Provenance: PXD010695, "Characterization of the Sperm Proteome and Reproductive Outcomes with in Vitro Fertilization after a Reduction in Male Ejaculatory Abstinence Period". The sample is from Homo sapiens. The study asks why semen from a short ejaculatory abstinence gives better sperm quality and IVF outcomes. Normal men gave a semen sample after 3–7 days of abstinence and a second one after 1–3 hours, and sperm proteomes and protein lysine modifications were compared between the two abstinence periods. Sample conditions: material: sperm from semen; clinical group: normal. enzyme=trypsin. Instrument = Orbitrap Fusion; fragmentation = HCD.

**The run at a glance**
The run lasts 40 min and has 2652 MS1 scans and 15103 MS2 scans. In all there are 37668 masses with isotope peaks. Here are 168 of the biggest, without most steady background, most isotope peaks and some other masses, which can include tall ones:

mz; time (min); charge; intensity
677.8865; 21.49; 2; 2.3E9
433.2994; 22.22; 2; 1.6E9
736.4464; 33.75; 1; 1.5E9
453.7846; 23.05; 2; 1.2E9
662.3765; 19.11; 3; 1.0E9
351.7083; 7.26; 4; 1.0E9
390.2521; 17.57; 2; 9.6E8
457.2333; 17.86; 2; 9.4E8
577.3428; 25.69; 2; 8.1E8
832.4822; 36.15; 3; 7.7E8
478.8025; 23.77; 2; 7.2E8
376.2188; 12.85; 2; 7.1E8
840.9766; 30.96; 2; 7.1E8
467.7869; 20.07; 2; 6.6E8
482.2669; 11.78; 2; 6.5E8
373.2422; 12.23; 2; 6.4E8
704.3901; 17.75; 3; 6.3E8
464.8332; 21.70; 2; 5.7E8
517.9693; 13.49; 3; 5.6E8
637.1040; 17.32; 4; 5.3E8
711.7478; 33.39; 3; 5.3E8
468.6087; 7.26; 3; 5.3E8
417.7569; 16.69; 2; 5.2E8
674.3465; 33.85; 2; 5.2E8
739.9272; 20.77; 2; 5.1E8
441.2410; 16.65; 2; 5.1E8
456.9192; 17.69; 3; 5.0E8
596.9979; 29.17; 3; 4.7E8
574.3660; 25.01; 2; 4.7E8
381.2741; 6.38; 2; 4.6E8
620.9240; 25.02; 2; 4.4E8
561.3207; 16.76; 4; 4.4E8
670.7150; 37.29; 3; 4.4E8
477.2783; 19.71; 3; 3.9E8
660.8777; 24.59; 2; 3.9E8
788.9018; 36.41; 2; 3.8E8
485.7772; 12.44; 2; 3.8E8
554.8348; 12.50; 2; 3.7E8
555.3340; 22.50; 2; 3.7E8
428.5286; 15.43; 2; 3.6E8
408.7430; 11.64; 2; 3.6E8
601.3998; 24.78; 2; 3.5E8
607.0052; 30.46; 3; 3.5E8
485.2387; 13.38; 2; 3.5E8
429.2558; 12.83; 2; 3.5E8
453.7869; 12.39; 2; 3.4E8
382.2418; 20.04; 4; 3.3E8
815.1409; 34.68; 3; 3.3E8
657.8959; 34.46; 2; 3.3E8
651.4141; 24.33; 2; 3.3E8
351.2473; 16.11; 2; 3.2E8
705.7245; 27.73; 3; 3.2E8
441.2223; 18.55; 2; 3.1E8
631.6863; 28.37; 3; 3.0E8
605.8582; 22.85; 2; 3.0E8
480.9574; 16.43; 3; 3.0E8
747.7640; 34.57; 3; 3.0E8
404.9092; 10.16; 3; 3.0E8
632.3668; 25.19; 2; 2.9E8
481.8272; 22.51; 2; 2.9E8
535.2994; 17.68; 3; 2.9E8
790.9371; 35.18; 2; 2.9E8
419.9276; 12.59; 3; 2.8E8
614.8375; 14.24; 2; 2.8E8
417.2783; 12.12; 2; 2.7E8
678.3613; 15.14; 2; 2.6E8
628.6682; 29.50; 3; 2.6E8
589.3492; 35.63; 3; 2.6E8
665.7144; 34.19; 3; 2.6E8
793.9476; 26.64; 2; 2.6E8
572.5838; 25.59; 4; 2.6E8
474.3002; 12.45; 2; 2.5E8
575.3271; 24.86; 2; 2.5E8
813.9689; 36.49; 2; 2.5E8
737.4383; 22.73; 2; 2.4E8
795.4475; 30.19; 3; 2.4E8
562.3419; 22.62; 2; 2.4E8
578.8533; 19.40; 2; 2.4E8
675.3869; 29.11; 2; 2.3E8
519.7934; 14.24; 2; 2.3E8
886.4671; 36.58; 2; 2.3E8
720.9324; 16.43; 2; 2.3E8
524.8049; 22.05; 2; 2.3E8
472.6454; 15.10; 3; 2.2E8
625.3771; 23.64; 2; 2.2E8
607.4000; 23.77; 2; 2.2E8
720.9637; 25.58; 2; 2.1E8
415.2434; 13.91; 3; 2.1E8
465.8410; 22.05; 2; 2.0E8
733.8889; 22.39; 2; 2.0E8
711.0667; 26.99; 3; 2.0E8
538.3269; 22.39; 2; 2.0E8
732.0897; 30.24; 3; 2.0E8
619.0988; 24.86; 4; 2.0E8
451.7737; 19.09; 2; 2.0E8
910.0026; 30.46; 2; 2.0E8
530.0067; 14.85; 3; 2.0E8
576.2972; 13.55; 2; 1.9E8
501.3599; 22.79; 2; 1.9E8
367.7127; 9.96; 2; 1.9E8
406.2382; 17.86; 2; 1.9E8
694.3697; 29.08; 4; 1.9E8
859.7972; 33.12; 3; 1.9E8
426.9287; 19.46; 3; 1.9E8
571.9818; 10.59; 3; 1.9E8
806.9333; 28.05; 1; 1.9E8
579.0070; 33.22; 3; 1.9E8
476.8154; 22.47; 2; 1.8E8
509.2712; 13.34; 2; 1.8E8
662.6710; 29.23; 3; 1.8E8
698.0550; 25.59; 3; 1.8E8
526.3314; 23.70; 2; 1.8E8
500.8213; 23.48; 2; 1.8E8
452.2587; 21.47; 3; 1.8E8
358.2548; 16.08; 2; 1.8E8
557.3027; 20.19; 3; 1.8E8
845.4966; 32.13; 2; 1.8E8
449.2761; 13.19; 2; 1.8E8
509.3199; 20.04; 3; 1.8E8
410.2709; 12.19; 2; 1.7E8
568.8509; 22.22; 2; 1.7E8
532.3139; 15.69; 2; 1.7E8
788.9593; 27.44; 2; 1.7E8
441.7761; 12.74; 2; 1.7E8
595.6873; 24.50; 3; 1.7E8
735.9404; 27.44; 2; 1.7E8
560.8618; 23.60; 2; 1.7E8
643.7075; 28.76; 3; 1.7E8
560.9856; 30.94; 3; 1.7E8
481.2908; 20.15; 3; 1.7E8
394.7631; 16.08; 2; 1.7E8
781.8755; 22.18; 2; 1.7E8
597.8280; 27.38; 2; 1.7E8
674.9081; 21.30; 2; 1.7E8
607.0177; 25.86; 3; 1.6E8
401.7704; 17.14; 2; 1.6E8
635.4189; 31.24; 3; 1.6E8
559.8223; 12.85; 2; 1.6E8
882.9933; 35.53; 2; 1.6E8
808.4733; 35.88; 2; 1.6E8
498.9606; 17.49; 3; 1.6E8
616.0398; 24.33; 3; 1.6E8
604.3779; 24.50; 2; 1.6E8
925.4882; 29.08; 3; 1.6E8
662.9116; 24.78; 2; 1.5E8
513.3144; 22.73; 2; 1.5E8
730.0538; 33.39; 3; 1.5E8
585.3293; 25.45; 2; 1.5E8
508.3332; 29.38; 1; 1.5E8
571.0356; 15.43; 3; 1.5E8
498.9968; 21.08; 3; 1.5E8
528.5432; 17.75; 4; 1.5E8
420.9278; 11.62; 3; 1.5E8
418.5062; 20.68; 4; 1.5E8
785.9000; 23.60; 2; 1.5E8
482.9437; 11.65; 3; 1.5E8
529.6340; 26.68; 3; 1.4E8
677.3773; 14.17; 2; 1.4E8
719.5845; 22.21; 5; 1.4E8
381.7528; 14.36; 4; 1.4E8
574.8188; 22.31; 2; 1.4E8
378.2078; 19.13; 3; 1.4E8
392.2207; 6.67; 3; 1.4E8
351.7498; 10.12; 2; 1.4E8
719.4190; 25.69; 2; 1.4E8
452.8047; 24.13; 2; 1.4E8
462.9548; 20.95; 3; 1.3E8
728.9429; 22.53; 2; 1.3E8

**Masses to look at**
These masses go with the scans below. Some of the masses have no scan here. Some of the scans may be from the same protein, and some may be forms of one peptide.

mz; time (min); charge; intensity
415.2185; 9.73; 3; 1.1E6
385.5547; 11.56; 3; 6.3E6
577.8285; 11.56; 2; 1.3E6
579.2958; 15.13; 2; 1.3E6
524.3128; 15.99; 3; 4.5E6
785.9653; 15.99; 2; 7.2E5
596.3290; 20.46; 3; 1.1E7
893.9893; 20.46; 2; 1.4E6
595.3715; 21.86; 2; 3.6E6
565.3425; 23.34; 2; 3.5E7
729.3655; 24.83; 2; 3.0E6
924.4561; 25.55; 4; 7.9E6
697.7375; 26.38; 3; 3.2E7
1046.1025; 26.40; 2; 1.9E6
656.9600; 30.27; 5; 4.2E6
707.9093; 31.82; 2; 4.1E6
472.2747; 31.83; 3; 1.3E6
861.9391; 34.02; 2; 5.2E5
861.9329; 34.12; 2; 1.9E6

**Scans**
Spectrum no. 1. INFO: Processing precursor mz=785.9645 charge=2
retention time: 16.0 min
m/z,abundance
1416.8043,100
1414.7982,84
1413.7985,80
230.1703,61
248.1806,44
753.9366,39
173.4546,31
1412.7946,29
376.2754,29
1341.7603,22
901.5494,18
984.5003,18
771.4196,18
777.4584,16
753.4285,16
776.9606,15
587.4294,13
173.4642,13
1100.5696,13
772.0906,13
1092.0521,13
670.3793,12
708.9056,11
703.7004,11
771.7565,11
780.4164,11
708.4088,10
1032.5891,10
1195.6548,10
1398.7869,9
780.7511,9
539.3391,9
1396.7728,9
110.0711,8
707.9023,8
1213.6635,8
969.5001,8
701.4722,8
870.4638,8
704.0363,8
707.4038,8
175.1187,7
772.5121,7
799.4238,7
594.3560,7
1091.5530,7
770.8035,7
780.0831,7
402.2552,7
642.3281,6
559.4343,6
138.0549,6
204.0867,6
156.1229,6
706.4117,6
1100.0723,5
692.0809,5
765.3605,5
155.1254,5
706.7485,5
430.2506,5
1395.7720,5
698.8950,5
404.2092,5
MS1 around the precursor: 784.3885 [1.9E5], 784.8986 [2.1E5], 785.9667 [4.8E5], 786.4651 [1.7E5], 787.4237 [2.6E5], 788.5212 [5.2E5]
Proposed sequence: (tmt)-K(tmt)NAEMYK(tmt)
Estimated probability: 0.99
Also possible: none found
From: MICOS complex subunit MIC25 (CHCHD6, Q9BRQ6)
Peak assignments:
* 230.1703 = tag ion
* 376.2754 = y1
* 539.3391 = y2
* 559.4343 = a1
* 587.4294 = b1
* 670.3793 = y3
* 701.4722 = b2
* 772.5121 = b3
* 776.9606 = prec-H2O^2
* 777.4584 = prec-NH3^2
* 799.4238 = y4
* 870.4638 = y5
* 901.5494 = b4
* 984.5003 = y6
* 1032.5891 = b5
* 1195.6548 = b6

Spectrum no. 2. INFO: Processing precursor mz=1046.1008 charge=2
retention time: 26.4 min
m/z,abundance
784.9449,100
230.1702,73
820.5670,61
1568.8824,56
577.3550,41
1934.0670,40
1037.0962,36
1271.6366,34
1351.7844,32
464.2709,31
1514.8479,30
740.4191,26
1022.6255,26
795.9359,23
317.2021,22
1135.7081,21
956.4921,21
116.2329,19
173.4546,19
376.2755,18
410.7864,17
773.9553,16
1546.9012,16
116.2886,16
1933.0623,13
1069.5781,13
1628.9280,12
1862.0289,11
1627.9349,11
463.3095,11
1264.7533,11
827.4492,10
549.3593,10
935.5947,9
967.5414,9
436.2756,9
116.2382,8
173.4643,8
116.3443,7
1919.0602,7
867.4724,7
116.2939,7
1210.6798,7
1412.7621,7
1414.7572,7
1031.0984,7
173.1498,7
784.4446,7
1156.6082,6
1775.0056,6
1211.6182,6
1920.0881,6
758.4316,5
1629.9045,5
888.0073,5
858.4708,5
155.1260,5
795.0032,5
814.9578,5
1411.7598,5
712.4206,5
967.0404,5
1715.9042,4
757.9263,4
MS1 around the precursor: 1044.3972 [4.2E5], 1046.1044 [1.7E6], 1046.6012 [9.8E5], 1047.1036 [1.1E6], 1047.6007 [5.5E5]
Proposed sequence: (tmt)-SFLYSELSNK(tmt)SK(tmt) via the M+1 peak
Estimated probability: 0.90
Also possible: none found
Peak assignments:
* 230.1702 = tag ion
* 317.2021 = b1
* 376.2755 = y1
* 436.2756 = a2
* 463.3095 = y2
* 464.2709 = b2
* 549.3593 = a3
* 577.3550 = b3
* 712.4206 = a4
* 740.4191 = b4
* 820.5670 = y3
* 827.4492 = b5
* 956.4921 = b6
* 1037.0962 = prec-NH3^2
* 1069.5781 = b7
* 1156.6082 = b8

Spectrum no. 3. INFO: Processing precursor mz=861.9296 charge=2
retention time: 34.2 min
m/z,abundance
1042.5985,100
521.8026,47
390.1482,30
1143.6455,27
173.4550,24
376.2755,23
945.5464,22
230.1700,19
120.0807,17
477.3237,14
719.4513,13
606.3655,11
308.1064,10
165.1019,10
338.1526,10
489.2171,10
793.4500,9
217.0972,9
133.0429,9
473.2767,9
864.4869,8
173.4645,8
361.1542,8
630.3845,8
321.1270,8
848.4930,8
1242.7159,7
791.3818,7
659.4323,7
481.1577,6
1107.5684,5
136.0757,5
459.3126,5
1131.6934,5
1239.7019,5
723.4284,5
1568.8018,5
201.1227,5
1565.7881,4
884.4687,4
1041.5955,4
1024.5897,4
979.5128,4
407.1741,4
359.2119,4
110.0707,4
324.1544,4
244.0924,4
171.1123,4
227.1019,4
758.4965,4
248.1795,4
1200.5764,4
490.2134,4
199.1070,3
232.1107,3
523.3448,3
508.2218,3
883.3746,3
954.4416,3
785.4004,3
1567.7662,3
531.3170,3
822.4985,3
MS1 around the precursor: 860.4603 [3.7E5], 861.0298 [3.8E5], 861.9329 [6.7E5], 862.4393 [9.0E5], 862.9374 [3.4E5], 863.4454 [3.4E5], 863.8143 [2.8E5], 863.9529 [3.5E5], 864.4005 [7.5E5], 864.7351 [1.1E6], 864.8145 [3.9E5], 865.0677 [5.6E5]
Proposed sequence: (ac)-MFC(cam)VTPPELETK(tmt)
Estimated probability: 0.90
Also possible: none found
From: Phosphoribosyl pyrophosphate synthase-associated protein 2 (PRPSAP2, O60256)
Peak assignments:
* 120.0807 = imm. F
* 133.0429 = imm. C(cam)
* 171.1123 = internal TP-CO
* 199.1070 = internal TP
* 201.1227 = internal VT
* 227.1019 = internal PE
* 230.1700 = tag ion
* 308.1064 = internal FC(cam)
* 321.1270 = b2
* 324.1544 = internal PPE
* 361.1542 = internal C(cam)VT
* 376.2755 = y1
* 407.1741 = internal FC(cam)V
* 459.3126 = y2-H2O
* 473.2767 = y6^2
* 477.3237 = y2
* 481.1577 = b3
* 508.2218 = internal FC(cam)VT
* 521.8026 = y7^2
* 606.3655 = y3
* 719.4513 = y4
* 848.4930 = y5
* 945.5464 = y6
* 1024.5897 = y7-H2O
* 1042.5985 = y7
* 1143.6455 = y8
* 1242.7159 = y9

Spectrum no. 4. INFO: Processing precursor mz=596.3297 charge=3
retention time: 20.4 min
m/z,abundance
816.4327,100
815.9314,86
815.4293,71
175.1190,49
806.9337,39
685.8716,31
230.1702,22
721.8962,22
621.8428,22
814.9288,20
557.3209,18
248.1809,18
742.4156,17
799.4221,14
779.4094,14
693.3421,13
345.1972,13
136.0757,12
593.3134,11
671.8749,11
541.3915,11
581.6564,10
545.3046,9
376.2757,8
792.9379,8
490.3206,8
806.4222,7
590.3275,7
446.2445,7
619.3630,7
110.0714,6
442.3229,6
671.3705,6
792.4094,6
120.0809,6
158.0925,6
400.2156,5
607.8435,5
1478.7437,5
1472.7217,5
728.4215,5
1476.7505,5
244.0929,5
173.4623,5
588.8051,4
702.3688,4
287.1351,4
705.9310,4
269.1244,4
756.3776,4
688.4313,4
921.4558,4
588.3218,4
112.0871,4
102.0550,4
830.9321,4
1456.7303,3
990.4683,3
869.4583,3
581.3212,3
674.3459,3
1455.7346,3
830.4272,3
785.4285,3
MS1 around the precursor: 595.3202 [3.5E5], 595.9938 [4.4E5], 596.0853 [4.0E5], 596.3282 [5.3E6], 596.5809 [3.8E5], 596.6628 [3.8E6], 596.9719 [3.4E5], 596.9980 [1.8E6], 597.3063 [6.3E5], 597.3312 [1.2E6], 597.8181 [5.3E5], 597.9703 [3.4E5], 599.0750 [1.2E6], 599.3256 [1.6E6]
Proposed sequence: (tmt)-DTFYK(tmt)EQLER
Estimated probability: 0.99
Also possible: none found
From: MICOS complex subunit MIC25 (CHCHD6, Q9BRQ6)
Peak assignments:
* 102.0550 = imm. E
* 112.0871 = imm. R-NH3
* 120.0809 = imm. F
* 136.0757 = imm. Y
* 158.0925 = y1-NH3
* 175.1190 = y1
* 230.1702 = tag ion
* 287.1351 = y2-NH3
* 345.1972 = b1
* 400.2156 = y3-NH3
* 446.2445 = b2
* 545.3046 = y4
* 557.3209 = b5^2
* 590.3275 = prec-H2O^3
* 593.3134 = b3
* 621.8428 = b6^2
* 671.3705 = y8^2
* 674.3459 = y5
* 685.8716 = b7^2
* 721.8962 = y9^2
* 742.4156 = b8^2
* 756.3776 = b4
* 806.9337 = b9^2

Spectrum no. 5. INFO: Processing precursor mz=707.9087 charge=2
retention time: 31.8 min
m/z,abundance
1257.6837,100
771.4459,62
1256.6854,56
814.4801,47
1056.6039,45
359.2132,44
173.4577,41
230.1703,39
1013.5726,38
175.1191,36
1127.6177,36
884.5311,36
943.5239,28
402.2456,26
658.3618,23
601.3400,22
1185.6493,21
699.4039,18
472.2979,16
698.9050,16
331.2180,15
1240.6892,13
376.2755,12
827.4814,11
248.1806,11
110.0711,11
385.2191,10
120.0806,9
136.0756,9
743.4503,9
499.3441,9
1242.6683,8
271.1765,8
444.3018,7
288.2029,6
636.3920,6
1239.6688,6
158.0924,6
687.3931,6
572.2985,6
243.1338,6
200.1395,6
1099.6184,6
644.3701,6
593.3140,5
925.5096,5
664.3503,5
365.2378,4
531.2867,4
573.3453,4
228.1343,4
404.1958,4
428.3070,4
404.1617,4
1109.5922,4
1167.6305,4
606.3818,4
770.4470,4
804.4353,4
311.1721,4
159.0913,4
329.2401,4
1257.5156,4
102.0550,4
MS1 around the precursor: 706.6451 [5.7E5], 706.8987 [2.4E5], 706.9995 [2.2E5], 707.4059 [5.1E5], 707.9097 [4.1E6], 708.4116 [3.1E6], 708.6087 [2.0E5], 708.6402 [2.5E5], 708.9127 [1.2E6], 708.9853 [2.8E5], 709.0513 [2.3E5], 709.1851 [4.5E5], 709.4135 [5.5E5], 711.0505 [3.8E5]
Proposed sequence: (tmt)-EIEGLLENIR
Estimated probability: 0.99
Also possible: none found
From: Kinesin-like protein KIF3A (KIF3A, Q9Y496)
Peak assignments:
* 102.0550 = imm. E
* 158.0924 = y1-NH3
* 175.1191 = y1
* 200.1395 = internal NI-CO
* 228.1343 = internal NI
* 230.1703 = tag ion
* 243.1338 = internal IE
* 271.1765 = y2-NH3
* 288.2029 = y2
* 331.2180 = a1
* 359.2132 = b1
* 385.2191 = y3-NH3
* 402.2456 = y3
* 444.3018 = a2
* 472.2979 = b2
* 531.2867 = y4
* 573.3453 = a3
* 601.3400 = b3
* 644.3701 = y5
* 658.3618 = b4
* 698.9050 = prec-H2O^2
* 699.4039 = prec-H2O^2 iso1
* 743.4503 = a5
* 771.4459 = b5
* 814.4801 = y7
* 884.5311 = b6
* 925.5096 = y8-H2O
* 943.5239 = y8
* 1013.5726 = b7
* 1056.6039 = y9
* 1099.6184 = a8
* 1127.6177 = b8
* 1240.6892 = b9

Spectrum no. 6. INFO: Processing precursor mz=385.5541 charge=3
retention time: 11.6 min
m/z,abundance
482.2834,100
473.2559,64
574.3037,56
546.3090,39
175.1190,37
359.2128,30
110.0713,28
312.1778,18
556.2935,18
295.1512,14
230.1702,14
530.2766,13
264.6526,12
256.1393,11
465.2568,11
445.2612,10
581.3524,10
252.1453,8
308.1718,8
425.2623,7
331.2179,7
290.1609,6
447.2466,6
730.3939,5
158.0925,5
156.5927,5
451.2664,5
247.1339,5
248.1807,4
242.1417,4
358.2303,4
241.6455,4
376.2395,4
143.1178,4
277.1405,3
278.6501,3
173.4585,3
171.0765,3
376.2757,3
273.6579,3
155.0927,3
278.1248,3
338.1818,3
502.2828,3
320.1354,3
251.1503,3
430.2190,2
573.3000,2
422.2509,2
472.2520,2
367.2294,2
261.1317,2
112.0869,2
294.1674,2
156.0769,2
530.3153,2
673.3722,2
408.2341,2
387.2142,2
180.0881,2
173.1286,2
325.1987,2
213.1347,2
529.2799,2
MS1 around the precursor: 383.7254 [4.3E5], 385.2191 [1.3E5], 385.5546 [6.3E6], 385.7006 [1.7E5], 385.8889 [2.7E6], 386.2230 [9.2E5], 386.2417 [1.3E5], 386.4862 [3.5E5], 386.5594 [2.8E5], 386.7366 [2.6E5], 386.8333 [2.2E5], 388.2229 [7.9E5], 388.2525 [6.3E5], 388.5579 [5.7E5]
Proposed sequence: (tmt)-ENTVGLHR
Estimated probability: 0.99
Also possible: none found
From: Mitochondrial-processing peptidase subunit alpha (PMPCA, Q10713)
Peak assignments:
* 110.0713 = imm. H
* 112.0869 = imm. R-NH3
* 156.5927 = y2^2
* 158.0925 = y1-NH3
* 175.1190 = y1
* 213.1347 = y3^2
* 230.1702 = tag ion
* 241.6455 = y4^2
* 251.1503 = internal LH
* 294.1674 = y2-H2O
* 295.1512 = y2-NH3
* 308.1718 = internal GLH
* 312.1778 = y2
* 331.2179 = a1
* 359.2128 = b1
* 408.2341 = y3-NH3
* 425.2623 = y3
* 445.2612 = a2
* 465.2568 = y4-NH3
* 473.2559 = b2
* 482.2834 = y4
* 546.3090 = a3
* 556.2935 = b3-H2O
* 574.3037 = b3
* 581.3524 = y5
* 673.3722 = b4
* 730.3939 = b5

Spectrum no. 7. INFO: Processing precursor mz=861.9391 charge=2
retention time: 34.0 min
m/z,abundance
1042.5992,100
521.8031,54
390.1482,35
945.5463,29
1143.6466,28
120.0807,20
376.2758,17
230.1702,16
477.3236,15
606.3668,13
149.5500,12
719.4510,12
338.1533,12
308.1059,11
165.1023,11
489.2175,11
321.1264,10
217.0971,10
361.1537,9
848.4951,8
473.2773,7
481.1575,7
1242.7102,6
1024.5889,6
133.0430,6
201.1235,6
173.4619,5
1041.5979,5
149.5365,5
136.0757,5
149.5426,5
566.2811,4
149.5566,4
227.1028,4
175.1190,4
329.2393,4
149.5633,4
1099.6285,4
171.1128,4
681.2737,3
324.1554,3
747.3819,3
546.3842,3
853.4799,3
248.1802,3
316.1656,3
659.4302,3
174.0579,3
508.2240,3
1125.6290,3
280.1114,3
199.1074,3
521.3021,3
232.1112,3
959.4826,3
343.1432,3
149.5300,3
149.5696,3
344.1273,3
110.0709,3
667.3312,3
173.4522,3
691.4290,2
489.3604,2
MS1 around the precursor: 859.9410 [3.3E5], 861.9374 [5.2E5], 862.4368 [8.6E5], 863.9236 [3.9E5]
Same precursor as scan 3 and at about the same time. The peaks in common include scan 3's y4, y5, y6, y6^2, y7, y7^2, y8 and y9.
Proposed sequence: (ac)-MFC(cam)VTPPELETK(tmt)
Estimated probability: 0.99
Also possible: none found
From: Phosphoribosyl pyrophosphate synthase-associated protein 2 (PRPSAP2, O60256)
Peak assignments:
* 120.0807 = imm. F
* 133.0430 = imm. C(cam)
* 171.1128 = internal TP-CO
* 174.0579 = b1
* 199.1074 = internal TP
* 201.1235 = internal VT
* 227.1028 = internal PE
* 230.1702 = tag ion
* 280.1114 = internal FC(cam)-CO
* 308.1059 = internal FC(cam)
* 321.1264 = b2
* 324.1554 = internal PPE
* 343.1432 = internal C(cam)VT-H2O
* 361.1537 = internal C(cam)VT
* 376.2758 = y1
* 473.2773 = y6^2
* 477.3236 = y2
* 481.1575 = b3
* 508.2240 = internal FC(cam)VT
* 521.8031 = y7^2
* 566.2811 = internal PPELE
* 606.3668 = y3
* 667.3312 = internal PPELET
* 681.2737 = b5
* 719.4510 = y4
* 848.4951 = y5
* 945.5463 = y6
* 1024.5889 = y7-H2O
* 1042.5992 = y7
* 1125.6290 = y8-H2O
* 1143.6466 = y8
* 1242.7102 = y9

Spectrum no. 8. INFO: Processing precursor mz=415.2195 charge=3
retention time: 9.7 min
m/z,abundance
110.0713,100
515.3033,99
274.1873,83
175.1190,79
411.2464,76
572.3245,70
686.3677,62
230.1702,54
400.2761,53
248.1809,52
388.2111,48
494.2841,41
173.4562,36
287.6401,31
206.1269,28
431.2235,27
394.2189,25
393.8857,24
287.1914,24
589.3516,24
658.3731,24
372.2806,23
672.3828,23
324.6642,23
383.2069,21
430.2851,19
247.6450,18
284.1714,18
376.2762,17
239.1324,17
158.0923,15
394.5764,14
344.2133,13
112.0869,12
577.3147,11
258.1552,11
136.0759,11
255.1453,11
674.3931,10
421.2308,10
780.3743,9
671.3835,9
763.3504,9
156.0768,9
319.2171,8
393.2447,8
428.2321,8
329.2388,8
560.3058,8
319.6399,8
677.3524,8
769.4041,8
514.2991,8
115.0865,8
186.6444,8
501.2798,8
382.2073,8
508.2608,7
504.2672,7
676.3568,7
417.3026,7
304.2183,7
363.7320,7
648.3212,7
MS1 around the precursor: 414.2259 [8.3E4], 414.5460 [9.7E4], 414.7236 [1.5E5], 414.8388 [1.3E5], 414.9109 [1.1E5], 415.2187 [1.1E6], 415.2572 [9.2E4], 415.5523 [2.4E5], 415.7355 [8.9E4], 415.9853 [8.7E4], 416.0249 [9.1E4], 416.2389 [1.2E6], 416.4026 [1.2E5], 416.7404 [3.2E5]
Proposed sequence: (tmt)-GIDGNM(ox)HVR
Estimated probability: 0.99
Also possible: none found
From: Kinesin-like protein KIF3A (KIF3A, Q9Y496)
Peak assignments:
* 110.0713 = imm. H
* 112.0869 = imm. R-NH3
* 158.0923 = y1-NH3
* 175.1190 = y1
* 206.1269 = y3^2
* 230.1702 = tag ion
* 274.1873 = y2
* 287.1914 = b1
* 372.2806 = a2
* 393.8857 = prec-CH4SO^3
* 394.2189 = y3-NH3
* 400.2761 = b2
* 411.2464 = y3
* 494.2841 = y4-CH4SO
* 515.3033 = b3
* 572.3245 = b4
* 658.3731 = a5
* 686.3677 = b5
* 769.4041 = b6-CH4SO
* 780.3743 = y7-CH4SO

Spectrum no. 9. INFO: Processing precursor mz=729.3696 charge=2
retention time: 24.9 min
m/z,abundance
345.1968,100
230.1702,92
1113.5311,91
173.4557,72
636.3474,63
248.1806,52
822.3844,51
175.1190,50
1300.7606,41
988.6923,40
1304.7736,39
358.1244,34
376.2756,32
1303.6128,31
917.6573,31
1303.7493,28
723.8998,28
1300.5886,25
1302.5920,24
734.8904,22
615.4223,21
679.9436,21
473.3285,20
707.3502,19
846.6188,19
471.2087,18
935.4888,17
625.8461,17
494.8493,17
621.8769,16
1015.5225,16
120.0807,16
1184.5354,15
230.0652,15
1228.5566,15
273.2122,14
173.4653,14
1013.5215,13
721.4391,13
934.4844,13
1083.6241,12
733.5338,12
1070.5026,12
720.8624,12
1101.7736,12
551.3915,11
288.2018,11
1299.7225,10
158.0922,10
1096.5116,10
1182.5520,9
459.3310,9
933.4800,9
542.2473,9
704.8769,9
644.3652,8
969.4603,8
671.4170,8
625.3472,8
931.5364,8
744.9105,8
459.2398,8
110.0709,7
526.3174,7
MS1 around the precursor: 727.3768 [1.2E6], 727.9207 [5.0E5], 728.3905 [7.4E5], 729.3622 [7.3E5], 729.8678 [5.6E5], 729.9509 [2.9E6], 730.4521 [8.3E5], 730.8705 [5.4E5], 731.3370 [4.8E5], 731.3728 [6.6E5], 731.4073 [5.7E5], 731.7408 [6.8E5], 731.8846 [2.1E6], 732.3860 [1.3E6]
Proposed sequence: (tmt)-N(deam)NFTDFTNVR
Estimated probability: 0.90
Also possible: none found
From: Adenosine 5'-monophosphoramidase HINT3 (HINT3, Q9NQE9)
Peak assignments:
* 120.0807 = imm. F
* 158.0922 = y1-NH3
* 175.1190 = y1
* 230.1702 = tag ion
* 345.1968 = b1
* 459.2398 = b2
* 636.3474 = y5
* 707.3502 = b4
* 822.3844 = b5
* 969.4603 = b6
* 1070.5026 = b7
* 1096.5116 = y9-NH3
* 1113.5311 = y9
* 1184.5354 = b8

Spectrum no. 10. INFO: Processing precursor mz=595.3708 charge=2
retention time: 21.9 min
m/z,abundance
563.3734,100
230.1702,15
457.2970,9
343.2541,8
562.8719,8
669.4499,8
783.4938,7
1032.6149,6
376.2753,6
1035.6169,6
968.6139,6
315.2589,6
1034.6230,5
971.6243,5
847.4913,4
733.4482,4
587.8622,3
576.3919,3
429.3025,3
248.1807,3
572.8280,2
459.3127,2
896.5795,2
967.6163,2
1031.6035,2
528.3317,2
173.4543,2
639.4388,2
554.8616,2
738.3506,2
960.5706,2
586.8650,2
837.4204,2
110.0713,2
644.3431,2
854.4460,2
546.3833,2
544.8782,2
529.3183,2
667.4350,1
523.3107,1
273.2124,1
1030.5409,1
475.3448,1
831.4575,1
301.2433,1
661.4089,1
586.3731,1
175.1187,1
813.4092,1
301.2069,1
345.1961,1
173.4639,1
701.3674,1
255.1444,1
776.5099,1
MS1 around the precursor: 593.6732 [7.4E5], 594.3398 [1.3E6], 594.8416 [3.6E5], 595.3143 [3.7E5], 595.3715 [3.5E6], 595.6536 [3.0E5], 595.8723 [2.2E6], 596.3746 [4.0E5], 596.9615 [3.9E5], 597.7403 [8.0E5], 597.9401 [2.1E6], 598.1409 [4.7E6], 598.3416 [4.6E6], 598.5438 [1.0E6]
Proposed sequence: none found

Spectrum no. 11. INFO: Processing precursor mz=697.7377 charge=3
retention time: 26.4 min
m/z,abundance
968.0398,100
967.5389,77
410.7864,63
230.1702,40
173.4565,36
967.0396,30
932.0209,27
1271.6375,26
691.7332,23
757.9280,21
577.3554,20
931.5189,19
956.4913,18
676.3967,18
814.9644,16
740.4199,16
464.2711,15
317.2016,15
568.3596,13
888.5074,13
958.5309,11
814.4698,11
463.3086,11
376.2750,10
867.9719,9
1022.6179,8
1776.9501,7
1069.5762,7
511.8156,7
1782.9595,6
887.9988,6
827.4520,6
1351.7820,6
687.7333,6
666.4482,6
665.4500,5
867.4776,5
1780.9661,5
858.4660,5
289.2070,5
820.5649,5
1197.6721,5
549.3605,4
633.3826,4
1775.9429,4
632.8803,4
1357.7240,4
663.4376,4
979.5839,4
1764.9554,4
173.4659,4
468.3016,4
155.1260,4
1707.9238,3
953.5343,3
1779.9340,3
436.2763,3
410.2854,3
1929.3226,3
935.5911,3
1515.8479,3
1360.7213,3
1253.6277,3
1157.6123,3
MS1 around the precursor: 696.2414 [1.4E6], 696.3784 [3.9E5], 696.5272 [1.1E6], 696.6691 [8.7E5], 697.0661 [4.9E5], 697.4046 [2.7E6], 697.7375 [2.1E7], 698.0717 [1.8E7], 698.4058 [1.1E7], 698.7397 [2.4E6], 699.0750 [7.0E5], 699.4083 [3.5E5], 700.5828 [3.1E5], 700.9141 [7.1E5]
Proposed sequence: (tmt)-SFLYSELSNK(tmt)SK(tmt) via the M+1 peak
Estimated probability: 0.90
Also possible: none found
Peak assignments:
* 230.1702 = tag ion
* 289.2070 = a1
* 317.2016 = b1
* 376.2750 = y1
* 410.7864 = y3^2
* 436.2763 = a2
* 463.3086 = y2
* 464.2711 = b2
* 549.3605 = a3
* 577.3554 = b3
* 691.7332 = prec-NH3^3
* 740.4199 = b4
* 820.5649 = y3
* 827.4520 = b5
* 956.4913 = b6
* 1069.5762 = b7
* 1253.6277 = b9-NH3

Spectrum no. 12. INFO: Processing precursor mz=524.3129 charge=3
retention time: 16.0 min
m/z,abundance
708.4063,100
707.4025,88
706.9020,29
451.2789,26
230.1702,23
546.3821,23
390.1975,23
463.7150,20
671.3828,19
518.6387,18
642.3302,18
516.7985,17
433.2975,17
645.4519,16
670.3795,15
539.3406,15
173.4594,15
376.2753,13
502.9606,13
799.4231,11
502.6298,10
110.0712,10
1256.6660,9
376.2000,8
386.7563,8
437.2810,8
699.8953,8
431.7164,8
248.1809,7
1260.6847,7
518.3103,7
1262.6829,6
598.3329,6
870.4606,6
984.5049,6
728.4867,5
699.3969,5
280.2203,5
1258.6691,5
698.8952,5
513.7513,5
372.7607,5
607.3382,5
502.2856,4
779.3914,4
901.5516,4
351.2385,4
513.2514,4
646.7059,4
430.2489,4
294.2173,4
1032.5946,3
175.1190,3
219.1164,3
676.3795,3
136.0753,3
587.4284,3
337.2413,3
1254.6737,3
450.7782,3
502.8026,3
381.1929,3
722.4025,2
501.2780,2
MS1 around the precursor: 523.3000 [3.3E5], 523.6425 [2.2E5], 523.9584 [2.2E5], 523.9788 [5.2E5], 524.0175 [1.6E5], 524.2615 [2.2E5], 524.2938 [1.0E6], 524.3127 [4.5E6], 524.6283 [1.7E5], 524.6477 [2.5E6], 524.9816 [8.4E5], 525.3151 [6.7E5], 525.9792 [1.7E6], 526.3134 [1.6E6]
The same neutral mass as scan 1, in a different charge state and at about the same time. Recurring here: scan 1's b4, b5, y1, y2, y3, y4, y5 and y6.
Proposed sequence: (tmt)-K(tmt)NAEMYK(tmt)
Estimated probability: 0.99
Also possible: none found
From: MICOS complex subunit MIC25 (CHCHD6, Q9BRQ6)
Peak assignments:
* 136.0753 = imm. Y
* 230.1702 = tag ion
* 294.2173 = b1^2
* 351.2385 = b2^2
* 376.2753 = y1
* 386.7563 = b3^2
* 451.2789 = b4^2
* 516.7985 = b5^2
* 518.3103 = prec-H2O^3
* 518.6387 = prec-NH3^3
* 539.3406 = y2
* 587.4284 = b1
* 598.3329 = b6^2
* 670.3795 = y3
* 799.4231 = y4
* 870.4606 = y5
* 901.5516 = b4
* 984.5049 = y6
* 1032.5946 = b5

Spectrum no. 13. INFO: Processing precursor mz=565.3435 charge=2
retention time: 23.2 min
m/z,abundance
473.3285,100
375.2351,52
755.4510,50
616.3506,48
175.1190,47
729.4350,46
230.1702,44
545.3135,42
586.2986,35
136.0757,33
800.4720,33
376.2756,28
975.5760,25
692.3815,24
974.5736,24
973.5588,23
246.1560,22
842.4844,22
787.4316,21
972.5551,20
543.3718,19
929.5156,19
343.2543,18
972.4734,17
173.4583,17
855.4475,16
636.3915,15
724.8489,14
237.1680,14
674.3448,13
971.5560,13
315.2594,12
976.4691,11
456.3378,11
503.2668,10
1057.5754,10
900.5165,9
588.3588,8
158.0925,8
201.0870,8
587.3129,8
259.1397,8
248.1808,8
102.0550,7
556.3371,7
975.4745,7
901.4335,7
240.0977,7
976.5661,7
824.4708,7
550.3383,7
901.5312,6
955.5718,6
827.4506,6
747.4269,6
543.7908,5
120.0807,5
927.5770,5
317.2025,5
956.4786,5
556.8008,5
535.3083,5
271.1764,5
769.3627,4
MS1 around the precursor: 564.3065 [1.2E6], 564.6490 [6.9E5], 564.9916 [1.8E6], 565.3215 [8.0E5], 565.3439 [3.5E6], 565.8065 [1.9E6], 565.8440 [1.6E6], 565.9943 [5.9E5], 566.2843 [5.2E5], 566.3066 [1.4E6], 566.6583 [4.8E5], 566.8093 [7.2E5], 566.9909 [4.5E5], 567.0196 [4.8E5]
Proposed sequence: (tmt)-LLSPDSIR
Estimated probability: 0.99
Also possible: none found
From: Thioredoxin domain-containing protein 3 (NME8, Q8N427)
Peak assignments:
* 158.0925 = y1-NH3
* 175.1190 = y1
* 230.1702 = tag ion
* 271.1764 = y2-NH3
* 315.2594 = a1
* 343.2543 = b1
* 375.2351 = y3
* 456.3378 = b2
* 543.3718 = b3
* 556.3371 = prec-H2O^2
* 587.3129 = y5
* 674.3448 = y6
* 755.4510 = b5
* 787.4316 = y7
* 824.4708 = b6-H2O
* 842.4844 = b6
* 927.5770 = a7
* 955.5718 = b7

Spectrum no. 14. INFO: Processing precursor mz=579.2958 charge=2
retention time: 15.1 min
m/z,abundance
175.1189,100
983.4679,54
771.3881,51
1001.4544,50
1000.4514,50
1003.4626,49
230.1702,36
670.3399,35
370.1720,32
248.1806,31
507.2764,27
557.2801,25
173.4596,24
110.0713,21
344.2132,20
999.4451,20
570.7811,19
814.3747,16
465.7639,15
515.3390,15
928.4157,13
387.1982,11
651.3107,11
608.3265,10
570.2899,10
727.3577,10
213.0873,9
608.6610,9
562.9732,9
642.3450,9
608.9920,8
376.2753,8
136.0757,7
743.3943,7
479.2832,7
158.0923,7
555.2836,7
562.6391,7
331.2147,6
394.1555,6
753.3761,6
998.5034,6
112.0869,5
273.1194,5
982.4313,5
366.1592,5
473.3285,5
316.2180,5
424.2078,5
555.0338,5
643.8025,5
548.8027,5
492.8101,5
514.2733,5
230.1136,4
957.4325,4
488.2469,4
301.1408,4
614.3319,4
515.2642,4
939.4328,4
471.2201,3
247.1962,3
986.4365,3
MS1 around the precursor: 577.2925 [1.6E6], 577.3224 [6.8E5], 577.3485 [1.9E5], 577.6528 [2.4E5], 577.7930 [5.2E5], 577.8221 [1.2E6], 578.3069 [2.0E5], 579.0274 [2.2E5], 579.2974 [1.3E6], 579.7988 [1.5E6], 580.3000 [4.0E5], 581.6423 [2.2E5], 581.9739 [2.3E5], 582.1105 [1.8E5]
Proposed sequence: (tmt)-NYYTPDR
Estimated probability: 0.98
Also possible: none found
From: Mitochondrial-processing peptidase subunit alpha (PMPCA, Q10713)
Peak assignments:
* 112.0869 = imm. R-NH3
* 136.0757 = imm. Y
* 158.0923 = y1-NH3
* 175.1189 = y1
* 213.0873 = internal PD
* 230.1702 = tag ion
* 273.1194 = y2-NH3
* 316.2180 = a1
* 344.2132 = b1
* 370.1720 = y3-NH3
* 387.1982 = y3
* 471.2201 = y4-NH3
* 479.2832 = a2
* 488.2469 = y4
* 507.2764 = b2
* 570.2899 = prec-H2O^2
* 570.7811 = prec-NH3^2
* 642.3450 = a3
* 651.3107 = y5
* 670.3399 = b3
* 743.3943 = a4
* 753.3761 = b4-H2O
* 771.3881 = b4
* 814.3747 = y6
* 983.4679 = b6

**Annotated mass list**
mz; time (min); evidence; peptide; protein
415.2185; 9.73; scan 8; (tmt)-GIDGNM(ox)HVR; KIF3A
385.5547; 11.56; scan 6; (tmt)-ENTVGLHR; PMPCA
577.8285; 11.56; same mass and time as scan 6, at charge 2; (tmt)-ENTVGLHR; PMPCA
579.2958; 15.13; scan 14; (tmt)-NYYTPDR; PMPCA
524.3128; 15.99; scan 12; (tmt)-K(tmt)NAEMYK(tmt); CHCHD6
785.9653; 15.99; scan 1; (tmt)-K(tmt)NAEMYK(tmt); CHCHD6
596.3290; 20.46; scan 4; (tmt)-DTFYK(tmt)EQLER; CHCHD6
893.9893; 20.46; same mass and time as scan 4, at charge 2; (tmt)-DTFYK(tmt)EQLER; CHCHD6
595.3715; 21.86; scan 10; unknown; -
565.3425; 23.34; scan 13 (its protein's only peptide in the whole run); (tmt)-LLSPDSIR; NME8 (rests on one peptide)
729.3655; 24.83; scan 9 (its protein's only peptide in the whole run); (tmt)-N(deam)NFTDFTNVR; HINT3 (rests on one peptide)
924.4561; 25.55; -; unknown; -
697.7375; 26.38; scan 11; (tmt)-SFLYSELSNK(tmt)SK(tmt) via the M+1 peak; -
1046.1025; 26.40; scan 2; (tmt)-SFLYSELSNK(tmt)SK(tmt) via the M+1 peak; -
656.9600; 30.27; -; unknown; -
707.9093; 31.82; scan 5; (tmt)-EIEGLLENIR; KIF3A
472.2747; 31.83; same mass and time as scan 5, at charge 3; (tmt)-EIEGLLENIR; KIF3A
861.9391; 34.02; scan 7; (ac)-MFC(cam)VTPPELETK(tmt); PRPSAP2
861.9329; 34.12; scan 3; (ac)-MFC(cam)VTPPELETK(tmt); PRPSAP2

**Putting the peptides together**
- Scans 1, 4 and 12: 2 peptides of MICOS complex subunit MIC25 (CHCHD6, Q9BRQ6). These scans cover residues 152-161 and 165-171 of its 235 residues.
- Scans 5 and 8: 2 peptides of Kinesin-like protein KIF3A (KIF3A, Q9Y496). These scans cover residues 234-242 and 570-579 of its 699 residues.
- Scans 6 and 14: 2 peptides of Mitochondrial-processing peptidase subunit alpha (PMPCA, Q10713). These scans cover residues 216-223 and 244-250 of its 525 residues.